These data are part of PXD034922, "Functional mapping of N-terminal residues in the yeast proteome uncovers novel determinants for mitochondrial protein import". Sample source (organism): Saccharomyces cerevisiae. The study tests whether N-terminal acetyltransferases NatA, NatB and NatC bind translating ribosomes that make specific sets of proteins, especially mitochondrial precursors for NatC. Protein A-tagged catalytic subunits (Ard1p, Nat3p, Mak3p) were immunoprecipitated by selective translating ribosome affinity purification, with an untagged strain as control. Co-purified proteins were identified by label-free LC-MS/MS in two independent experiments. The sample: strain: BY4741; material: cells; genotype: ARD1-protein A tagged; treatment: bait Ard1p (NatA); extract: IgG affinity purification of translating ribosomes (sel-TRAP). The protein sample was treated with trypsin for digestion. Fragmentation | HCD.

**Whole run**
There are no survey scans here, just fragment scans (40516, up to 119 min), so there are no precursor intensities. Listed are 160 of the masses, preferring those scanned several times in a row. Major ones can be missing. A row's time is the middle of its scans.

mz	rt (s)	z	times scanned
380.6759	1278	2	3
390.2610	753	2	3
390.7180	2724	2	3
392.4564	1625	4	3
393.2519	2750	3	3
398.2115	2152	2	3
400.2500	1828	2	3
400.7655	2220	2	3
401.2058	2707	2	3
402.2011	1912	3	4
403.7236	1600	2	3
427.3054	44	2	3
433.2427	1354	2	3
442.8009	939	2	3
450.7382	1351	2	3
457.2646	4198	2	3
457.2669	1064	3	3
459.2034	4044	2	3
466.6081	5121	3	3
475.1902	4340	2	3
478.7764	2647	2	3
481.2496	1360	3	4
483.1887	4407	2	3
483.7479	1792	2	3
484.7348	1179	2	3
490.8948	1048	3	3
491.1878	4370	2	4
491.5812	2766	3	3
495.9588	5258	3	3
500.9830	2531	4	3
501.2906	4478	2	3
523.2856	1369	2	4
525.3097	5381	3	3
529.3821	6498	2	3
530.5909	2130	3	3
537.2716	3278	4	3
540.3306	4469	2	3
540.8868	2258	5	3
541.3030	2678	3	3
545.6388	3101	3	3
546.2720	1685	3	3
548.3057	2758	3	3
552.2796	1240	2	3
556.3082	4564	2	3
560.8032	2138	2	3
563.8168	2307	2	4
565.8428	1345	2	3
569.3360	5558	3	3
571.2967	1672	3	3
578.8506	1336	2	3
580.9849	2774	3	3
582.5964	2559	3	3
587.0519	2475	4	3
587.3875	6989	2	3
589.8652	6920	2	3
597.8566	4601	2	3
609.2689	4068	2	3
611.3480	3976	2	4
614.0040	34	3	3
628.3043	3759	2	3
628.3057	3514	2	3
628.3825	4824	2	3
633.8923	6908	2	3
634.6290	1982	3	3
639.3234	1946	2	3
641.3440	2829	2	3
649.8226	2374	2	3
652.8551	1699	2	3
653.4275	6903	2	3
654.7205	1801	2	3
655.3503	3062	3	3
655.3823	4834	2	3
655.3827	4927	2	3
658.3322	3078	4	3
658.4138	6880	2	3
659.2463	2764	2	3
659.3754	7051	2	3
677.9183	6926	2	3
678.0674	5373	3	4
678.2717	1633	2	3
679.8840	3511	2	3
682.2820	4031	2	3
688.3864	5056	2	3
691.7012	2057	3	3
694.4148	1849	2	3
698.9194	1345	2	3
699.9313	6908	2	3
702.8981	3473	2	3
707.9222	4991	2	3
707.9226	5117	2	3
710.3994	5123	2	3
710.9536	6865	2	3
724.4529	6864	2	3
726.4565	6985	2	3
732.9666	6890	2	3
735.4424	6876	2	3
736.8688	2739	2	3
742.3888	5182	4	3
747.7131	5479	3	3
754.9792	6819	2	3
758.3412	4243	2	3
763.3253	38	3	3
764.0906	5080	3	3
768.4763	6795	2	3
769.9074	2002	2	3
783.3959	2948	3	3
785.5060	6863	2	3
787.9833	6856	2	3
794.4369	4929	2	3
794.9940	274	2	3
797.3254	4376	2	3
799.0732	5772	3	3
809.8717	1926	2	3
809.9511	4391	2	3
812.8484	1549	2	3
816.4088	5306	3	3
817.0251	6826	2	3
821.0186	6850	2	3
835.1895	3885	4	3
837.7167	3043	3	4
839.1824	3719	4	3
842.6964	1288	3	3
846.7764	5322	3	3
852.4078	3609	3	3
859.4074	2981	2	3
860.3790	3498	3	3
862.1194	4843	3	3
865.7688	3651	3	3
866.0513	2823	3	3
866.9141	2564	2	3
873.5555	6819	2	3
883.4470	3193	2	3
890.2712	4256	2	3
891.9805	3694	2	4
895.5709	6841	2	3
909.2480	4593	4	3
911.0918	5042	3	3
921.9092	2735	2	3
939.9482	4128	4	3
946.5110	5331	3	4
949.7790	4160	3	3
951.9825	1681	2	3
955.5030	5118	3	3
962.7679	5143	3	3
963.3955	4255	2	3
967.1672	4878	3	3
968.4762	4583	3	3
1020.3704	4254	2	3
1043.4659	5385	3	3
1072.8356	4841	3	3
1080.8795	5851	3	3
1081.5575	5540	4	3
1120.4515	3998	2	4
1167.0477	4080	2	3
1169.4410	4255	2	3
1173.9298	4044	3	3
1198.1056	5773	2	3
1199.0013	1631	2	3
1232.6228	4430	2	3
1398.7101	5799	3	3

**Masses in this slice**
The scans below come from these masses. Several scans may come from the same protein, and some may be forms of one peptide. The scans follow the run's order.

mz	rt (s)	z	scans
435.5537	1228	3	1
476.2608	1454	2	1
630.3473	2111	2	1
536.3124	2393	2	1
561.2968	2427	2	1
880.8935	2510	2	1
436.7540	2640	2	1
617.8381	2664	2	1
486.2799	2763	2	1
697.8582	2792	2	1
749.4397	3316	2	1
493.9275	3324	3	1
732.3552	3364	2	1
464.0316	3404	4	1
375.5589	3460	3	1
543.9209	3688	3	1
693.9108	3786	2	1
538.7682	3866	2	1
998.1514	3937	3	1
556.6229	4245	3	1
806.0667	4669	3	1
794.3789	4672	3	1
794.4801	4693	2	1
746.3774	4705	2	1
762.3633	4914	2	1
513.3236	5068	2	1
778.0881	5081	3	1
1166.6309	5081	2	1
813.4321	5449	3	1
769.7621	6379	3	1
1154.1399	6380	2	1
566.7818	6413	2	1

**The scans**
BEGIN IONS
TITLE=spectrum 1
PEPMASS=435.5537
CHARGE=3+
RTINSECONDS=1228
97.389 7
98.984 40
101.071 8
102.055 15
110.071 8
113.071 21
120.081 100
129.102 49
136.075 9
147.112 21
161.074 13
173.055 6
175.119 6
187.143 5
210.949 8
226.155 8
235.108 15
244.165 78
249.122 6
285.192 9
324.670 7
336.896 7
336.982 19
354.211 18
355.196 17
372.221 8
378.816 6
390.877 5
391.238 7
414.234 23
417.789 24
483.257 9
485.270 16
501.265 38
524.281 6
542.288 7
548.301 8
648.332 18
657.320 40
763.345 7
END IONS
Sequence: KGVEAGDFEQPK
Match confidence: confident, 99%
From: Histone H1 (HHO1, P53551)
Interpreted peaks: 101.071: imm Q, 102.055: imm E, 120.081: imm F, 129.102: y1-H2O, 147.112: y1, 173.055: internal GD, 226.155: y2-H2O, 244.165: y2, 285.192: b3, 324.670: y5²⁺, 354.211: y3-H2O, 355.196: y3-NH3, 372.221: y3, 414.234: b4, 483.257: y4-H2O, 485.270: b5, 501.265: y4, 524.281: b6-H2O, 542.288: b6, 648.332: y5, 657.320: b7

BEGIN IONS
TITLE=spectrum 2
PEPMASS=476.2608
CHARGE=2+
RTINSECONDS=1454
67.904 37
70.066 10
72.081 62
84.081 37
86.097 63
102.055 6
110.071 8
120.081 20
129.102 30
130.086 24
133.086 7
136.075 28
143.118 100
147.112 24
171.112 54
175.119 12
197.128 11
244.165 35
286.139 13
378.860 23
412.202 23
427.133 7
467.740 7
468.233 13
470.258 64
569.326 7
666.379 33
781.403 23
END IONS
Sequence: AVDPVPEPK
Match confidence: confident, 99%
From: Meiotic sister-chromatid recombination protein 3 (MSC3, Q05812)
Interpreted peaks: 70.066: imm P, 72.081: imm V, 84.081: imm K-NH3, 102.055: imm E, 129.102: y1-H2O, 130.086: y1-NH3, 143.118: a2, 147.112: y1, 171.112: b2, 197.128: internal PV, 244.165: y2, 286.139: b3, 467.740: parent-NH3²⁺, 470.258: y4, 569.326: y5, 666.379: y6, 781.403: y7

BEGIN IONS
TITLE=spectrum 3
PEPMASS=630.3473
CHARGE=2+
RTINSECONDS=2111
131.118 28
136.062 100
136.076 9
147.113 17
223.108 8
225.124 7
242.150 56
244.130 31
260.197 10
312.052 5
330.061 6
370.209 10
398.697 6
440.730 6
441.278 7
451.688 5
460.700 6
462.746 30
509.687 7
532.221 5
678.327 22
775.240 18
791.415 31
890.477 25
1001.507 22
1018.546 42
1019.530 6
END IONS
Sequence: LQQVLSSEDIK
Match confidence: confident, 99%
From: Inner kinetochore subunit MHF1 (MHF1, Q3E835)
Interpreted peaks: 147.113: y1, 225.124: b2-NH3, 242.150: b2, 260.197: y2, 370.209: b3, 678.327: y6, 791.415: y7, 890.477: y8, 1001.507: y9-NH3, 1018.546: y9

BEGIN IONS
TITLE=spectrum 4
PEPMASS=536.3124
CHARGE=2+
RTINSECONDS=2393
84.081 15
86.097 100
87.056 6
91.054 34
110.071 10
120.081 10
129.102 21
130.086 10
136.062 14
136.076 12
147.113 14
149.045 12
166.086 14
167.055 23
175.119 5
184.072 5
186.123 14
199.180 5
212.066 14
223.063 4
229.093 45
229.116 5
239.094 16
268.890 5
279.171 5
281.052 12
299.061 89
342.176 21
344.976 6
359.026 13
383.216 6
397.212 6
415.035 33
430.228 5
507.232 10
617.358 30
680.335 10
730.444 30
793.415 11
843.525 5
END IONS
Sequence: NNILGSNVLK
Match confidence: probable, 90%
From: Exosome complex component RRP43 (RRP43, P25359)
Interpreted peaks: 84.081: imm K-NH3, 86.097: imm L/I, 87.056: a1, 129.102: y1-H2O, 130.086: y1-NH3, 147.113: y1, 212.066: b2-NH3, 229.093: b2, 342.176: b3, 617.358: y6, 730.444: y7, 843.525: y8

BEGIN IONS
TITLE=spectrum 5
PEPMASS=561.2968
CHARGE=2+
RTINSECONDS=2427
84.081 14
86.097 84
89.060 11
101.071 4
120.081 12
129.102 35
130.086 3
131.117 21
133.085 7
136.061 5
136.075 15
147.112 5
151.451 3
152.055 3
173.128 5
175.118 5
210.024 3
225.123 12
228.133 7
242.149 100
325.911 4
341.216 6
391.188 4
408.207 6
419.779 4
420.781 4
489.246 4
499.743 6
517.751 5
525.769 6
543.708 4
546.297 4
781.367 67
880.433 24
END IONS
Sequence: LQVPFESSSK
Match confidence: probable, 90%
From: Trafficking protein particle complex II-specific subunit 130 (TRS130, Q03660)
Interpreted peaks: 84.081: imm K-NH3, 86.097: imm L/I, 101.071: imm Q, 120.081: imm F, 129.102: y1-H2O, 130.086: y1-NH3, 147.112: y1, 225.123: b2-NH3, 228.133: internal QV, 242.149: b2, 341.216: b3, 391.188: y7²⁺, 408.207: y4, 781.367: y7, 880.433: y8

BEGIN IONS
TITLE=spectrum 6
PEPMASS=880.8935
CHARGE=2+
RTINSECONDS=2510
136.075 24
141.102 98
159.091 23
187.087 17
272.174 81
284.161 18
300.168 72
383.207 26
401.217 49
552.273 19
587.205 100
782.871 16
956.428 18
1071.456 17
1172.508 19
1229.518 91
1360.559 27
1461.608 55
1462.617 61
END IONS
Sequence: IWTMGTDSSTEQNYK
Match confidence: confident, 99%
From: U3 small nucleolar RNA-associated protein 4 (UTP4, Q06679)
Interpreted peaks: 136.075: imm Y, 159.091: imm W, 272.174: a2, 300.168: b2, 383.207: b3-H2O, 401.217: b3, 552.273: y4, 956.428: y8, 1071.456: y9, 1172.508: y10, 1229.518: y11, 1360.559: y12, 1461.608: y13, 1462.617: y13 iso1

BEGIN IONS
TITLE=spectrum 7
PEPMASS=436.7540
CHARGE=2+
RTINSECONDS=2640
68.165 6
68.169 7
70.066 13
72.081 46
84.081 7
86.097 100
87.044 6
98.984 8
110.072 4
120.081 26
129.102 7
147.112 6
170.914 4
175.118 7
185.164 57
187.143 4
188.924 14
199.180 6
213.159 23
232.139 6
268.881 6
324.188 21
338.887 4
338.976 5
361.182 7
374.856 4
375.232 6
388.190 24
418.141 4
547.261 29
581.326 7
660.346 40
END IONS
Sequence: VLIWEGR
Match confidence: confident, 99%
From: Vacuolar morphogenesis protein 6 (VAM6, Q07468)
Interpreted peaks: 72.081: imm V, 86.097: imm L/I, 175.118: y1, 185.164: a2, 213.159: b2, 232.139: y2, 361.182: y3, 547.261: y4, 660.346: y5

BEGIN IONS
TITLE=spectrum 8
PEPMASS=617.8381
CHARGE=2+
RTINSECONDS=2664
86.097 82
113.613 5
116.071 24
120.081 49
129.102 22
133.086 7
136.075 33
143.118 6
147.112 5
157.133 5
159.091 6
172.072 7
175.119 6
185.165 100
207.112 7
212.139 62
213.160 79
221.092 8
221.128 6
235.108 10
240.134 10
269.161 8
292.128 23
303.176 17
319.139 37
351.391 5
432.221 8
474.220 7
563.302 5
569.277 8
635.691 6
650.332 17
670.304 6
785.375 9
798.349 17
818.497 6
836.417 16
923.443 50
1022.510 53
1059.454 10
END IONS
Sequence: LVVSWSESTVK
Match confidence: confident, 99%
From: U3 small nucleolar RNA-associated protein 4 (UTP4, Q06679)
Interpreted peaks: 86.097: imm L/I, 129.102: y1-H2O, 147.112: y1, 159.091: imm W, 185.165: a2, 213.160: b2, 563.302: y5, 650.332: y6, 836.417: y7, 923.443: y8, 1022.510: y9

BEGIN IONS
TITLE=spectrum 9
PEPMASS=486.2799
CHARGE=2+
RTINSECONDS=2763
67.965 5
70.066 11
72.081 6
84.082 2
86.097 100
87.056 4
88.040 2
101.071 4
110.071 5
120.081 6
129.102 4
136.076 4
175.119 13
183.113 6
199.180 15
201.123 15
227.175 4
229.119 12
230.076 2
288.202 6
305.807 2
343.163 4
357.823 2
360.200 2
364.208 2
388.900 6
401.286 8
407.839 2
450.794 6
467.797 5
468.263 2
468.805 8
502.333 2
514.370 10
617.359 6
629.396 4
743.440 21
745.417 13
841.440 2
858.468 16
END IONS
Sequence: LDNDLLLR
Match confidence: confident, 99%
From: U3 small nucleolar RNA-associated protein 4 (UTP4, Q06679)
Interpreted peaks: 86.097: imm L/I, 87.056: imm N, 88.040: imm D, 175.119: y1, 199.180: internal LL-CO, 201.123: a2, 227.175: internal LL, 229.119: b2, 230.076: internal DN, 288.202: y2, 343.163: b3, 401.286: y3, 514.370: y4, 629.396: y5, 743.440: y6, 841.440: y7-NH3, 858.468: y7

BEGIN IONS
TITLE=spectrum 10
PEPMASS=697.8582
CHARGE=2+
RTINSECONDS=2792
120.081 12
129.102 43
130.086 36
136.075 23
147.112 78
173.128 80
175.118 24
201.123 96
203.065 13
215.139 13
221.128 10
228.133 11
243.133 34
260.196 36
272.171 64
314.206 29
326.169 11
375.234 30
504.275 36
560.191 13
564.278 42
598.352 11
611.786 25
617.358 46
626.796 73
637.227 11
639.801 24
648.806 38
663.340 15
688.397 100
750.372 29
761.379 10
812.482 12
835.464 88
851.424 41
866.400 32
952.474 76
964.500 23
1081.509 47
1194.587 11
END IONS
Sequence: SLLETTSVYEPR
Match confidence: probable, 90%
From: Vacuolar morphogenesis protein 6 (VAM6, Q07468)
Interpreted peaks: 136.075: imm Y, 173.128: a2, 175.118: y1, 201.123: b2, 215.139: internal LE-CO, 243.133: internal LE, 272.171: y2, 314.206: b3, 564.278: y4, 663.340: y5, 750.372: y6, 851.424: y7, 952.474: y8, 1081.509: y9, 1194.587: y10

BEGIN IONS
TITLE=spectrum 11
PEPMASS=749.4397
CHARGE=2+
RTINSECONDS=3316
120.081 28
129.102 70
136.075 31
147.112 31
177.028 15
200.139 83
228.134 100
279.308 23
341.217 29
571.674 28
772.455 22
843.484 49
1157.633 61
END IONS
Sequence: NLISQVAN(+0.98)GQVLIK
Match confidence: likely, 75%
From: Dolichyl-diphosphooligosaccharide--protein glycosyltransferase subunit 1 (OST1, P41543), if the peptide is right
Interpreted peaks: 129.102: y1-H2O, 147.112: y1, 200.139: a2, 228.134: b2, 341.217: b3, 772.455: y7, 843.484: y8, 1157.633: y11

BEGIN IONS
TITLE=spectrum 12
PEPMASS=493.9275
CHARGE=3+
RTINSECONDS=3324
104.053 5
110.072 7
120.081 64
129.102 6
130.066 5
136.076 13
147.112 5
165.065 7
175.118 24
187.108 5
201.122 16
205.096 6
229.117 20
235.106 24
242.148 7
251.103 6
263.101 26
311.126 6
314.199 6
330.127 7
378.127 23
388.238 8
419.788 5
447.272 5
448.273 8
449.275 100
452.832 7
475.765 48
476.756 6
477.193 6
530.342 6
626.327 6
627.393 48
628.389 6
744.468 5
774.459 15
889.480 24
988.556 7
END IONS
Sequence: IDFDVDFPINKR with an M+1 precursor
Match confidence: confident, 99%
From: U3 small nucleolar RNA-associated protein 4 (UTP4, Q06679)
Interpreted peaks: 120.081: imm F, 175.118: y1, 201.122: a2, 229.117: b2, 314.199: y5²⁺, 330.127: internal DVD, 378.127: internal DFD, 477.193: internal DFDV, 530.342: y4, 627.393: y5, 774.459: y6, 889.480: y7, 988.556: y8

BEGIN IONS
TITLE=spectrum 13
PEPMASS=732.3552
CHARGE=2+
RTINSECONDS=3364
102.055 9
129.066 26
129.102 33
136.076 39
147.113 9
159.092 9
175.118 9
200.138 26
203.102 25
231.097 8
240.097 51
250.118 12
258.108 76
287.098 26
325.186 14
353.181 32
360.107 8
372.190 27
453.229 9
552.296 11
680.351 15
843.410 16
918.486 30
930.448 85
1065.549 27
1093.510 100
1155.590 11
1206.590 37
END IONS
Sequence: EQIYSYQVMFR
Match confidence: confident, 99%
From: Branchpoint-bridging protein (MSL5, Q12186)
Interpreted peaks: 102.055: a1, 136.076: imm Y, 175.118: y1, 240.097: b2-H2O, 258.108: b2, 353.181: b3-H2O, 453.229: y3, 552.296: y4, 680.351: y5, 843.410: y6, 930.448: y7, 1093.510: y8, 1206.590: y9

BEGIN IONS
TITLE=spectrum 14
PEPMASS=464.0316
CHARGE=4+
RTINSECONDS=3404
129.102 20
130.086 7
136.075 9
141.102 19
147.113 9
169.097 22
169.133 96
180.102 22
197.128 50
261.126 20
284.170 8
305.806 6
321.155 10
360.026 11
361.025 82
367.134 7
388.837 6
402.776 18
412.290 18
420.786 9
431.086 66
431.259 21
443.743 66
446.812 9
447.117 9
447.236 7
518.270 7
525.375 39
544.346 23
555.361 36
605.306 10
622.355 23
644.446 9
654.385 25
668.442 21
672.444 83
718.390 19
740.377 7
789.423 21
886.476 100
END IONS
Sequence: KALVLFVPVPALSAYHK
Match confidence: confident, 99%
From: Small ribosomal subunit protein eS7B (RPS7B, P48164)
Interpreted peaks: 129.102: y1-H2O, 130.086: y1-NH3, 136.075: imm Y, 147.113: y1, 284.170: y2, 412.290: b4, 443.743: y8²⁺, 447.236: y3, 518.270: y4, 525.375: b5, 605.306: y5, 644.446: a6, 672.444: b6, 718.390: y6, 789.423: y7, 886.476: y8

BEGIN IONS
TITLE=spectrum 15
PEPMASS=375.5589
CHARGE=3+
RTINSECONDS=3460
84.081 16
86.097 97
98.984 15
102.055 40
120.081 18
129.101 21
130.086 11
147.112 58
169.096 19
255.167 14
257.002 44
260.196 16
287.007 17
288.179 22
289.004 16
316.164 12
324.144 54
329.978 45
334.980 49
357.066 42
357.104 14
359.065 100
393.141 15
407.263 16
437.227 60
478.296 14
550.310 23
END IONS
Sequence: WHLLPAFLK
Match confidence: confident, 99%
From: DNA-directed RNA polymerase III subunit RPC2 (RET1, P22276)
Interpreted peaks: 84.081: imm K-NH3, 86.097: imm L/I, 120.081: imm F, 129.101: y1-H2O, 130.086: y1-NH3, 147.112: y1, 169.096: internal PA, 260.196: y2, 288.179: y5²⁺, 316.164: internal PAF, 324.144: b2, 407.263: y3, 437.227: b3, 478.296: y4, 550.310: b4

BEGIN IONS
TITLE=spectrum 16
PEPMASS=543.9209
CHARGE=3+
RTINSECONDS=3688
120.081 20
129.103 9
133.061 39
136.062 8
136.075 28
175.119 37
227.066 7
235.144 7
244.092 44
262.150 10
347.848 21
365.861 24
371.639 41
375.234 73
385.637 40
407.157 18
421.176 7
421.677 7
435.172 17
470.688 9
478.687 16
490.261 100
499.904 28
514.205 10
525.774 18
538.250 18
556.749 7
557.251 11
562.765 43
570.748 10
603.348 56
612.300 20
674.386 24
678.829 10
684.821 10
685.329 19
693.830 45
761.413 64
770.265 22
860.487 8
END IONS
Sequence: not identified

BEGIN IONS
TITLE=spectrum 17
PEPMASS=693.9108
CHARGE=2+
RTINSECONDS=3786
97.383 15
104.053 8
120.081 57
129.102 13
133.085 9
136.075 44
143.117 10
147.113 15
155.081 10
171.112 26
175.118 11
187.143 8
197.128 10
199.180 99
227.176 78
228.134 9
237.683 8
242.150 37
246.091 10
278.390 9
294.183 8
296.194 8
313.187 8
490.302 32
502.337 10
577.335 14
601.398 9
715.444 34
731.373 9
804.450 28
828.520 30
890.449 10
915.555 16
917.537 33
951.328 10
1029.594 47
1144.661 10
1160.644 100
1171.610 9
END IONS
Sequence: IIMNSINVLLTR
Match confidence: confident, 99%
From: Uncharacterized protein YPL245W (YPL245W, Q12179)
Interpreted peaks: 104.053: imm M, 175.118: y1, 199.180: a2, 227.176: b2, 228.134: internal IN, 246.091: internal MN, 502.337: y4, 601.398: y5, 715.444: y6, 828.520: y7, 915.555: y8, 1029.594: y9, 1160.644: y10

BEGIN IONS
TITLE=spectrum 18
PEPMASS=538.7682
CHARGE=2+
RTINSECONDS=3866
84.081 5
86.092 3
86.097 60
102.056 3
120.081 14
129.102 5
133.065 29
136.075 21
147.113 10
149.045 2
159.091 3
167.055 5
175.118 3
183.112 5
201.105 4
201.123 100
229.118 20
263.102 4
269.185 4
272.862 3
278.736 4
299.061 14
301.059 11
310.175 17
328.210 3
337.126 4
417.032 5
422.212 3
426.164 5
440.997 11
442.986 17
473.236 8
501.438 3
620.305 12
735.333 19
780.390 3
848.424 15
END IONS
Sequence: DLIDFYYK
Match confidence: confident, 99%
From: Vacuolar morphogenesis protein 6 (VAM6, Q07468)
Interpreted peaks: 84.081: imm K-NH3, 86.097: imm L/I, 120.081: imm F, 129.102: y1-H2O, 136.075: imm Y, 147.113: y1, 201.123: a2, 229.118: b2, 263.102: internal DF, 310.175: y2, 426.164: internal DFY, 473.236: y3, 620.305: y4, 735.333: y5, 848.424: y6

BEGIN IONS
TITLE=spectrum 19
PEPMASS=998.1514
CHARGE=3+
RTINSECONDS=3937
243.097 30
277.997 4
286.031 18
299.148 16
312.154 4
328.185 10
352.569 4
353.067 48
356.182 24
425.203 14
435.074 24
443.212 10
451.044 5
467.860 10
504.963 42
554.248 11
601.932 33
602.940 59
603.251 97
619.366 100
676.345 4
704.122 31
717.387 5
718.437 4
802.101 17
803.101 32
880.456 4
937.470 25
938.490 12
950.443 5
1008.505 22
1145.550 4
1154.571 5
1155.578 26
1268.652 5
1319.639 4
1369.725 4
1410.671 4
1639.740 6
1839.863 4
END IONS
Sequence: (+42.01)-AELSEQVQNLSINDNNENGYVPPHLR
Match confidence: possible, 60%
From: ATP-dependent RNA helicase DED1 (DED1, P06634), if the peptide is right
Interpreted peaks: 243.097: b2, 328.185: a3, 356.182: b3, 425.203: b4-H2O, 443.212: b4, 554.248: b5-H2O, 619.366: y5, 718.437: y6, 1154.571: b10

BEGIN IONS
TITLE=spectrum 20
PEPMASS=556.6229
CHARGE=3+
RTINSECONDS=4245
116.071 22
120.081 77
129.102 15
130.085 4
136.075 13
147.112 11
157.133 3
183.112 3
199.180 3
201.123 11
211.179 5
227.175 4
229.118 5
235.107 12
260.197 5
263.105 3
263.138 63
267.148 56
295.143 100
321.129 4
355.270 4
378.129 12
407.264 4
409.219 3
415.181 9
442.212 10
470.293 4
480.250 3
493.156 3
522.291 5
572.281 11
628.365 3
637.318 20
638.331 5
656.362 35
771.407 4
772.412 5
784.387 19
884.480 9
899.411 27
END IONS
Sequence: KLLDGELDFDDFLK
Match confidence: confident, 99%
From: DNA-directed RNA polymerase III subunit RPC2 (RET1, P22276)
Interpreted peaks: 120.081: imm F, 129.102: y1-H2O, 130.085: y1-NH3, 147.112: y1, 260.197: y2, 355.270: b3, 378.129: internal DFD, 407.264: y3, 415.181: internal LDGE, 470.293: b4, 493.156: internal DFDD, 522.291: y4, 628.365: a6, 637.318: y5, 656.362: b6, 784.387: y6, 884.480: b8, 899.411: y7

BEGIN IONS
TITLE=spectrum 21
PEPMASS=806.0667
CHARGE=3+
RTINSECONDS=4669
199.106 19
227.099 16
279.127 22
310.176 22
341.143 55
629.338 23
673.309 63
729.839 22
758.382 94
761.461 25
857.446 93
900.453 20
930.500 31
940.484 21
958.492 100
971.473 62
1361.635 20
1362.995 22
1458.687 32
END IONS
Sequence: DRFPIEVTPENFANIFTDYK
Match confidence: probable, 90%
From: Protein BUR2 (BUR2, Q05949)
Interpreted peaks: 199.106: internal TP, 310.176: y2, 341.143: internal PEN, 629.338: b5, 673.309: y5, 729.839: y12²⁺, 758.382: b6, 857.446: b7, 900.453: y7, 930.500: a8, 940.484: b8-H2O, 958.492: b8, 971.473: y8, 1361.635: y11, 1458.687: y12

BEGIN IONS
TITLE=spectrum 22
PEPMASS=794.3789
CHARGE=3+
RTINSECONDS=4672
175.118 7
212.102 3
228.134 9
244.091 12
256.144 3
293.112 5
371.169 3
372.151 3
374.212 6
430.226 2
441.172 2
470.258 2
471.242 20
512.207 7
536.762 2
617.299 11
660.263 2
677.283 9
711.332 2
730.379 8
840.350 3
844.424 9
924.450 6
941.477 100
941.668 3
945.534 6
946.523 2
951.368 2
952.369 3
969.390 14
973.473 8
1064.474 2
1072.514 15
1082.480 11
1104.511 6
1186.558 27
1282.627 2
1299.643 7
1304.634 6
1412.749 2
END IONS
Sequence: not identified

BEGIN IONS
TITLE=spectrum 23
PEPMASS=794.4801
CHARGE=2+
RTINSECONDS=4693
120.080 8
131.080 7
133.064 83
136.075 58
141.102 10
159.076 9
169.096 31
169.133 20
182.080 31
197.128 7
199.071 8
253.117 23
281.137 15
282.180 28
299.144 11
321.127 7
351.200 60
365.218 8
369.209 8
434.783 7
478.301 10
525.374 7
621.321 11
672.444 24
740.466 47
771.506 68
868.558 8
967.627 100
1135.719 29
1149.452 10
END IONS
Against scan 14, the neutral mass is about 265.15 Da lighter. Recurring here: scan 14's b5 and b6. Moved by the same mass: scan 14's y3 to 182.080 (y1 here), y4 to 253.117 (y2 here), y8 to 621.321 (y6 here).
Sequence: KALVLFVPVPALSAY
Match confidence: confident, 99%
From: Small ribosomal subunit protein eS7B (RPS7B, P48164)
Interpreted peaks: 120.080: imm F, 131.080: internal SA-CO, 136.075: imm Y, 141.102: internal PA-CO, 159.076: internal SA, 169.096: internal PA, 169.133: internal VP-CO, 182.080: y1, 197.128: internal VP, 253.117: y2, 282.180: internal PAL, 365.218: internal PVPA, 369.209: internal PALS, 434.783: b8²⁺, 478.301: internal PVPAL, 525.374: b5, 621.321: y6, 672.444: b6, 771.506: b7, 868.558: b8, 967.627: b9, 1135.719: b11

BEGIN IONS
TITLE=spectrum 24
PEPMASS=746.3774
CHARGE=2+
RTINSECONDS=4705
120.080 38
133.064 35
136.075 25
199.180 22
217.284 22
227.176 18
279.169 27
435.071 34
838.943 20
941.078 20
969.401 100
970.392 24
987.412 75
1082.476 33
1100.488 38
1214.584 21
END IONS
Sequence: VDHSNAFESILIF
Match confidence: probable, 90%
From: Trafficking protein particle complex II-specific subunit 130 (TRS130, Q03660)
Interpreted peaks: 120.080: imm F, 199.180: internal IL-CO, 227.176: internal IL, 279.169: y2, 969.401: b9-H2O, 970.392: b9-NH3, 987.412: b9, 1082.476: b10-H2O, 1100.488: b10

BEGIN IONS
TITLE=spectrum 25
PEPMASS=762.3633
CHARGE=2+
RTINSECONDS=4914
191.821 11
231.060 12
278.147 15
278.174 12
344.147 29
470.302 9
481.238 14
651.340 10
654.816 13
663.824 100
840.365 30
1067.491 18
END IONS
Sequence: DDIINLWDFNMK
Match confidence: probable, 90%
From: U3 small nucleolar RNA-associated protein 13 (UTP13, Q05946)
Interpreted peaks: 231.060: b2, 344.147: b3, 840.365: y6, 1067.491: y8

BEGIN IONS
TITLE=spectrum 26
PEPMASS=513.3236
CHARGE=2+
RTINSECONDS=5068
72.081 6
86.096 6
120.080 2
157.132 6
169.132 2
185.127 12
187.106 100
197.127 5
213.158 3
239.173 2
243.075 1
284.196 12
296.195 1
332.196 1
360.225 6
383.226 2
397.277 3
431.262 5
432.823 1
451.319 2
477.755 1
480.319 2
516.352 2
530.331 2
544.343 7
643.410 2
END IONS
Sequence: ALVLFVPVPA
Match confidence: confident, 99%
From: Small ribosomal subunit protein eS7B (RPS7B, P48164)
Interpreted peaks: 72.081: imm V, 86.096: imm L/I, 120.080: imm F, 157.132: a2, 169.132: internal VP-CO, 185.127: b2, 187.106: y2, 197.127: internal VP, 213.158: internal LV, 284.196: b3, 296.195: internal VPV, 360.225: internal VLF, 383.226: y4, 397.277: b4, 516.352: a5, 544.343: b5, 643.410: b6

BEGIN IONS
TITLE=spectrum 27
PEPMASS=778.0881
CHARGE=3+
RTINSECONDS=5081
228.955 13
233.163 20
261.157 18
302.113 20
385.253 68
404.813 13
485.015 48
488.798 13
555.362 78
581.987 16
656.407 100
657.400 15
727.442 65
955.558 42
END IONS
Sequence: LFSIGGSTVVTEWDLATGLPLR
Match confidence: probable, 90%
From: U3 small nucleolar RNA-associated protein 4 (UTP4, Q06679)
Interpreted peaks: 233.163: a2, 261.157: b2, 302.113: internal WD, 385.253: y3, 555.362: y5, 656.407: y6, 727.442: y7, 955.558: y9

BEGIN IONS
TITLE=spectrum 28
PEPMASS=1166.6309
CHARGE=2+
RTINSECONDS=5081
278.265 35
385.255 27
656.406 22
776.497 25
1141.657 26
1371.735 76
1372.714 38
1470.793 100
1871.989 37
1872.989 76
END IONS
Sequence: LFSIGGSTVVTEWDLATGLPLR
Match confidence: probable, 90%
From: U3 small nucleolar RNA-associated protein 4 (UTP4, Q06679)
Interpreted peaks: 385.255: y3, 656.406: y6, 1371.735: y12, 1470.793: y13, 1871.989: y18, 1872.989: y18 iso1

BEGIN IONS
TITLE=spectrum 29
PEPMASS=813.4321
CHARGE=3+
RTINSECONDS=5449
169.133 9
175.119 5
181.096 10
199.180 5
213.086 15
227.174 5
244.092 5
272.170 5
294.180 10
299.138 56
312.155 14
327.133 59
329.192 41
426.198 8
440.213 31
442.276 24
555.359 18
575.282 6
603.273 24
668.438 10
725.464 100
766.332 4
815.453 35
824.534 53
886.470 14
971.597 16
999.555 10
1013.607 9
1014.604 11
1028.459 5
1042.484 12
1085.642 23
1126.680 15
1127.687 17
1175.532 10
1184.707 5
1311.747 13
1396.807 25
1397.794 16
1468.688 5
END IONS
Sequence: YYIPVDQYPDVNFVGLLLGPR
Match confidence: confident, 99%
From: Branchpoint-bridging protein (MSL5, Q12186)
Interpreted peaks: 175.119: y1, 199.180: internal LL-CO, 213.086: internal PD, 227.174: internal LL, 244.092: internal DQ, 272.170: y2, 299.138: a2, 312.155: internal PVD, 327.133: b2, 329.192: y3, 426.198: internal PDVN, 440.213: b3, 442.276: y4, 555.359: y5, 603.273: internal PVDQY, 668.438: y6, 725.464: y7, 824.534: y8, 971.597: y9, 1042.484: b8, 1085.642: y10, 1184.707: y11

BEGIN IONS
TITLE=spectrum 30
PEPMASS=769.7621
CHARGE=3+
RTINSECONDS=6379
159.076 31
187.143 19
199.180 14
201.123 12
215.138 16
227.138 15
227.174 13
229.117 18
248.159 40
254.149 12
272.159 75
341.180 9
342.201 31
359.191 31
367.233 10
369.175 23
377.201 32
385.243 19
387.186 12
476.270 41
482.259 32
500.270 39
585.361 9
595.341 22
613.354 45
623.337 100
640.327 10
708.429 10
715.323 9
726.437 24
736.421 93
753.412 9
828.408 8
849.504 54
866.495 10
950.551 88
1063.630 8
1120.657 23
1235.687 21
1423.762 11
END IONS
Sequence: SALLDLLSASTDGLTLIFVETK
Match confidence: confident, 99%
From: ATP-dependent RNA helicase DED1 (DED1, P06634)
Interpreted peaks: 159.076: b2, 187.143: internal LT-CO, 199.180: internal LL-CO, 201.123: internal LS, 215.138: internal LT, 227.174: internal LL, 229.117: internal LD, 248.159: y2, 254.149: b3-H2O, 272.159: b3, 342.201: internal LLD, 359.191: y3-H2O, 367.233: b4-H2O, 377.201: y3, 385.243: b4, 387.186: internal TDGL, 476.270: y4, 482.259: b5-H2O, 500.270: b5, 585.361: a6, 595.341: b6-H2O, 613.354: b6, 623.337: y5, 708.429: b7-H2O, 726.437: b7, 736.421: y6, 849.504: y7, 866.495: b9-H2O, 950.551: y8, 1063.630: y9, 1120.657: y10, 1235.687: y11, 1423.762: y13

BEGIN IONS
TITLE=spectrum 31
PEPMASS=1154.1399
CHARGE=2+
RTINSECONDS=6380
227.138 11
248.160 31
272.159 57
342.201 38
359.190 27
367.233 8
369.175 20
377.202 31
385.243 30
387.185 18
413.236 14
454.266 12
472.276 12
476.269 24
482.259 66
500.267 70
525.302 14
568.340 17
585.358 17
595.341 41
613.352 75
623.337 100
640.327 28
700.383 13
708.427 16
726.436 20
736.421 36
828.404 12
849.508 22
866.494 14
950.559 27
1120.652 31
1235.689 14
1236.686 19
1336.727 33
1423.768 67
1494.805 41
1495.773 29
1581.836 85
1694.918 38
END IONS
Same neutral mass as scan 30, at another charge and at about the same time. The peaks in common include scan 30's y4, y5, y6, y7, y8, y10, y11 and y13.
Sequence: SALLDLLSASTDGLTLIFVETK
Match confidence: confident, 99%
From: ATP-dependent RNA helicase DED1 (DED1, P06634)
Interpreted peaks: 248.160: y2, 272.159: b3, 342.201: internal LLD, 359.190: y3-H2O, 367.233: b4-H2O, 377.202: y3, 385.243: b4, 387.185: internal TDGL, 413.236: internal ALLD, 472.276: a5, 476.269: y4, 482.259: b5-H2O, 500.267: b5, 585.358: a6, 595.341: b6-H2O, 613.352: b6, 623.337: y5, 708.427: b7-H2O, 726.436: b7, 736.421: y6, 849.508: y7, 866.494: b9-H2O, 950.559: y8, 1120.652: y10, 1235.689: y11, 1236.686: y11 iso1, 1336.727: y12, 1423.768: y13, 1494.805: y14, 1581.836: y15, 1694.918: y16

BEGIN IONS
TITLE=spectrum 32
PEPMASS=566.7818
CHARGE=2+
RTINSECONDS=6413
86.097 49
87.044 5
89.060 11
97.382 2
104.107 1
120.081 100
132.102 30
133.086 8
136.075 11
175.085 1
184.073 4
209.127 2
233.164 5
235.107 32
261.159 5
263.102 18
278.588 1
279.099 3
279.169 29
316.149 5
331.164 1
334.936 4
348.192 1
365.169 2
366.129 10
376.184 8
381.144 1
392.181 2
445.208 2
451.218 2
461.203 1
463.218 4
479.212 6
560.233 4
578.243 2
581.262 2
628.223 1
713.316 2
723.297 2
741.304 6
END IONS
Sequence: DFLSDYIFL
Match confidence: confident, 99%
From: ATP-dependent RNA helicase DED1 (DED1, P06634)
Interpreted peaks: 86.097: imm L/I, 120.081: imm F, 132.102: y1, 136.075: imm Y, 235.107: a2, 261.159: y2-H2O, 263.102: b2, 279.099: internal DY, 279.169: y2, 316.149: internal LSD, 348.192: a3, 366.129: internal SDY, 376.184: b3, 392.181: internal DYI, 445.208: b4-H2O, 463.218: b4, 479.212: internal LSDY, 560.233: b5-H2O, 578.243: b5, 713.316: a6, 723.297: b6-H2O, 741.304: b6

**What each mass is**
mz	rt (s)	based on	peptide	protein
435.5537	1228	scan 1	KGVEAGDFEQPK	HHO1
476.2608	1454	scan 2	AVDPVPEPK	MSC3
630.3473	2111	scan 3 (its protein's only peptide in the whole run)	LQQVLSSEDIK	MHF1 (rests on one peptide)
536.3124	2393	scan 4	NNILGSNVLK	RRP43
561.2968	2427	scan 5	LQVPFESSSK	TRS130
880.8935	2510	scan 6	IWTMGTDSSTEQNYK	UTP4
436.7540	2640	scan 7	VLIWEGR	VAM6
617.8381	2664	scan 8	LVVSWSESTVK	UTP4
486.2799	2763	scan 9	LDNDLLLR	UTP4
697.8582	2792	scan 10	SLLETTSVYEPR	VAM6
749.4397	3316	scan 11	NLISQVAN(+0.98)GQVLIK (uncertain)	OST1, if the peptide is right
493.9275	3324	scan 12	IDFDVDFPINKR with an M+1 precursor	UTP4
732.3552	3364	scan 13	EQIYSYQVMFR	MSL5
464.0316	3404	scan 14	KALVLFVPVPALSAYHK	RPS7B
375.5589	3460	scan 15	WHLLPAFLK	RET1
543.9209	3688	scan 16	no label	-
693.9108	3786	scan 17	IIMNSINVLLTR	YPL245W
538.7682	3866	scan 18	DLIDFYYK	VAM6
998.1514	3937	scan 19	(+42.01)-AELSEQVQNLSINDNNENGYVPPHLR (uncertain)	DED1, if the peptide is right
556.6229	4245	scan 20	KLLDGELDFDDFLK	RET1
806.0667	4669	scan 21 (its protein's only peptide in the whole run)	DRFPIEVTPENFANIFTDYK	BUR2 (rests on one peptide)
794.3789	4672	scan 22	no label	-
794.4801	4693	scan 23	KALVLFVPVPALSAY	RPS7B
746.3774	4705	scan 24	VDHSNAFESILIF	TRS130
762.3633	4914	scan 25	DDIINLWDFNMK	UTP13
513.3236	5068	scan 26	ALVLFVPVPA	RPS7B
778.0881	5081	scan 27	LFSIGGSTVVTEWDLATGLPLR	UTP4
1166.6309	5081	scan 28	LFSIGGSTVVTEWDLATGLPLR	UTP4
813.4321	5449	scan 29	YYIPVDQYPDVNFVGLLLGPR	MSL5
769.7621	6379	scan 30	SALLDLLSASTDGLTLIFVETK	DED1
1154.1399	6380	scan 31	SALLDLLSASTDGLTLIFVETK	DED1
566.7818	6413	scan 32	DFLSDYIFL	DED1

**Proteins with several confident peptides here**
- Scans 5 and 24: 2 peptides of Trafficking protein particle complex II-specific subunit 130 (TRS130, Q03660). These scans cover residues 249-258 and 1090-1102 of its 1102 residues.
- Scans 6, 8, 9, 12, 27 and 28: 5 peptides of U3 small nucleolar RNA-associated protein 4 (UTP4, Q06679). These scans cover residues 114-135, 390-415, 465-472 and 657-668 of its 776 residues.
- Scans 7, 10 and 18: 3 peptides of Vacuolar morphogenesis protein 6 (VAM6, Q07468). These scans cover residues 140-146, 646-653 and 798-809 of its 1049 residues.
- Scans 13 and 29: 2 peptides of Branchpoint-bridging protein (MSL5, Q12186). These scans cover residues 61-71 and 152-172 of its 476 residues.
- Scans 14, 23 and 26: 3 peptides of Small ribosomal subunit protein eS7B (RPS7B, P48164). These scans cover residues 56-72 of its 190 residues.
- Scans 15 and 20: 2 peptides of DNA-directed RNA polymerase III subunit RPC2 (RET1, P22276). These scans cover residues 45-53 and 629-642 of its 1149 residues.
- Scans 30, 31 and 32: 2 peptides of ATP-dependent RNA helicase DED1 (DED1, P06634). These scans cover residues 354-362 and 388-409 of its 604 residues. Scan 19 may belong here too.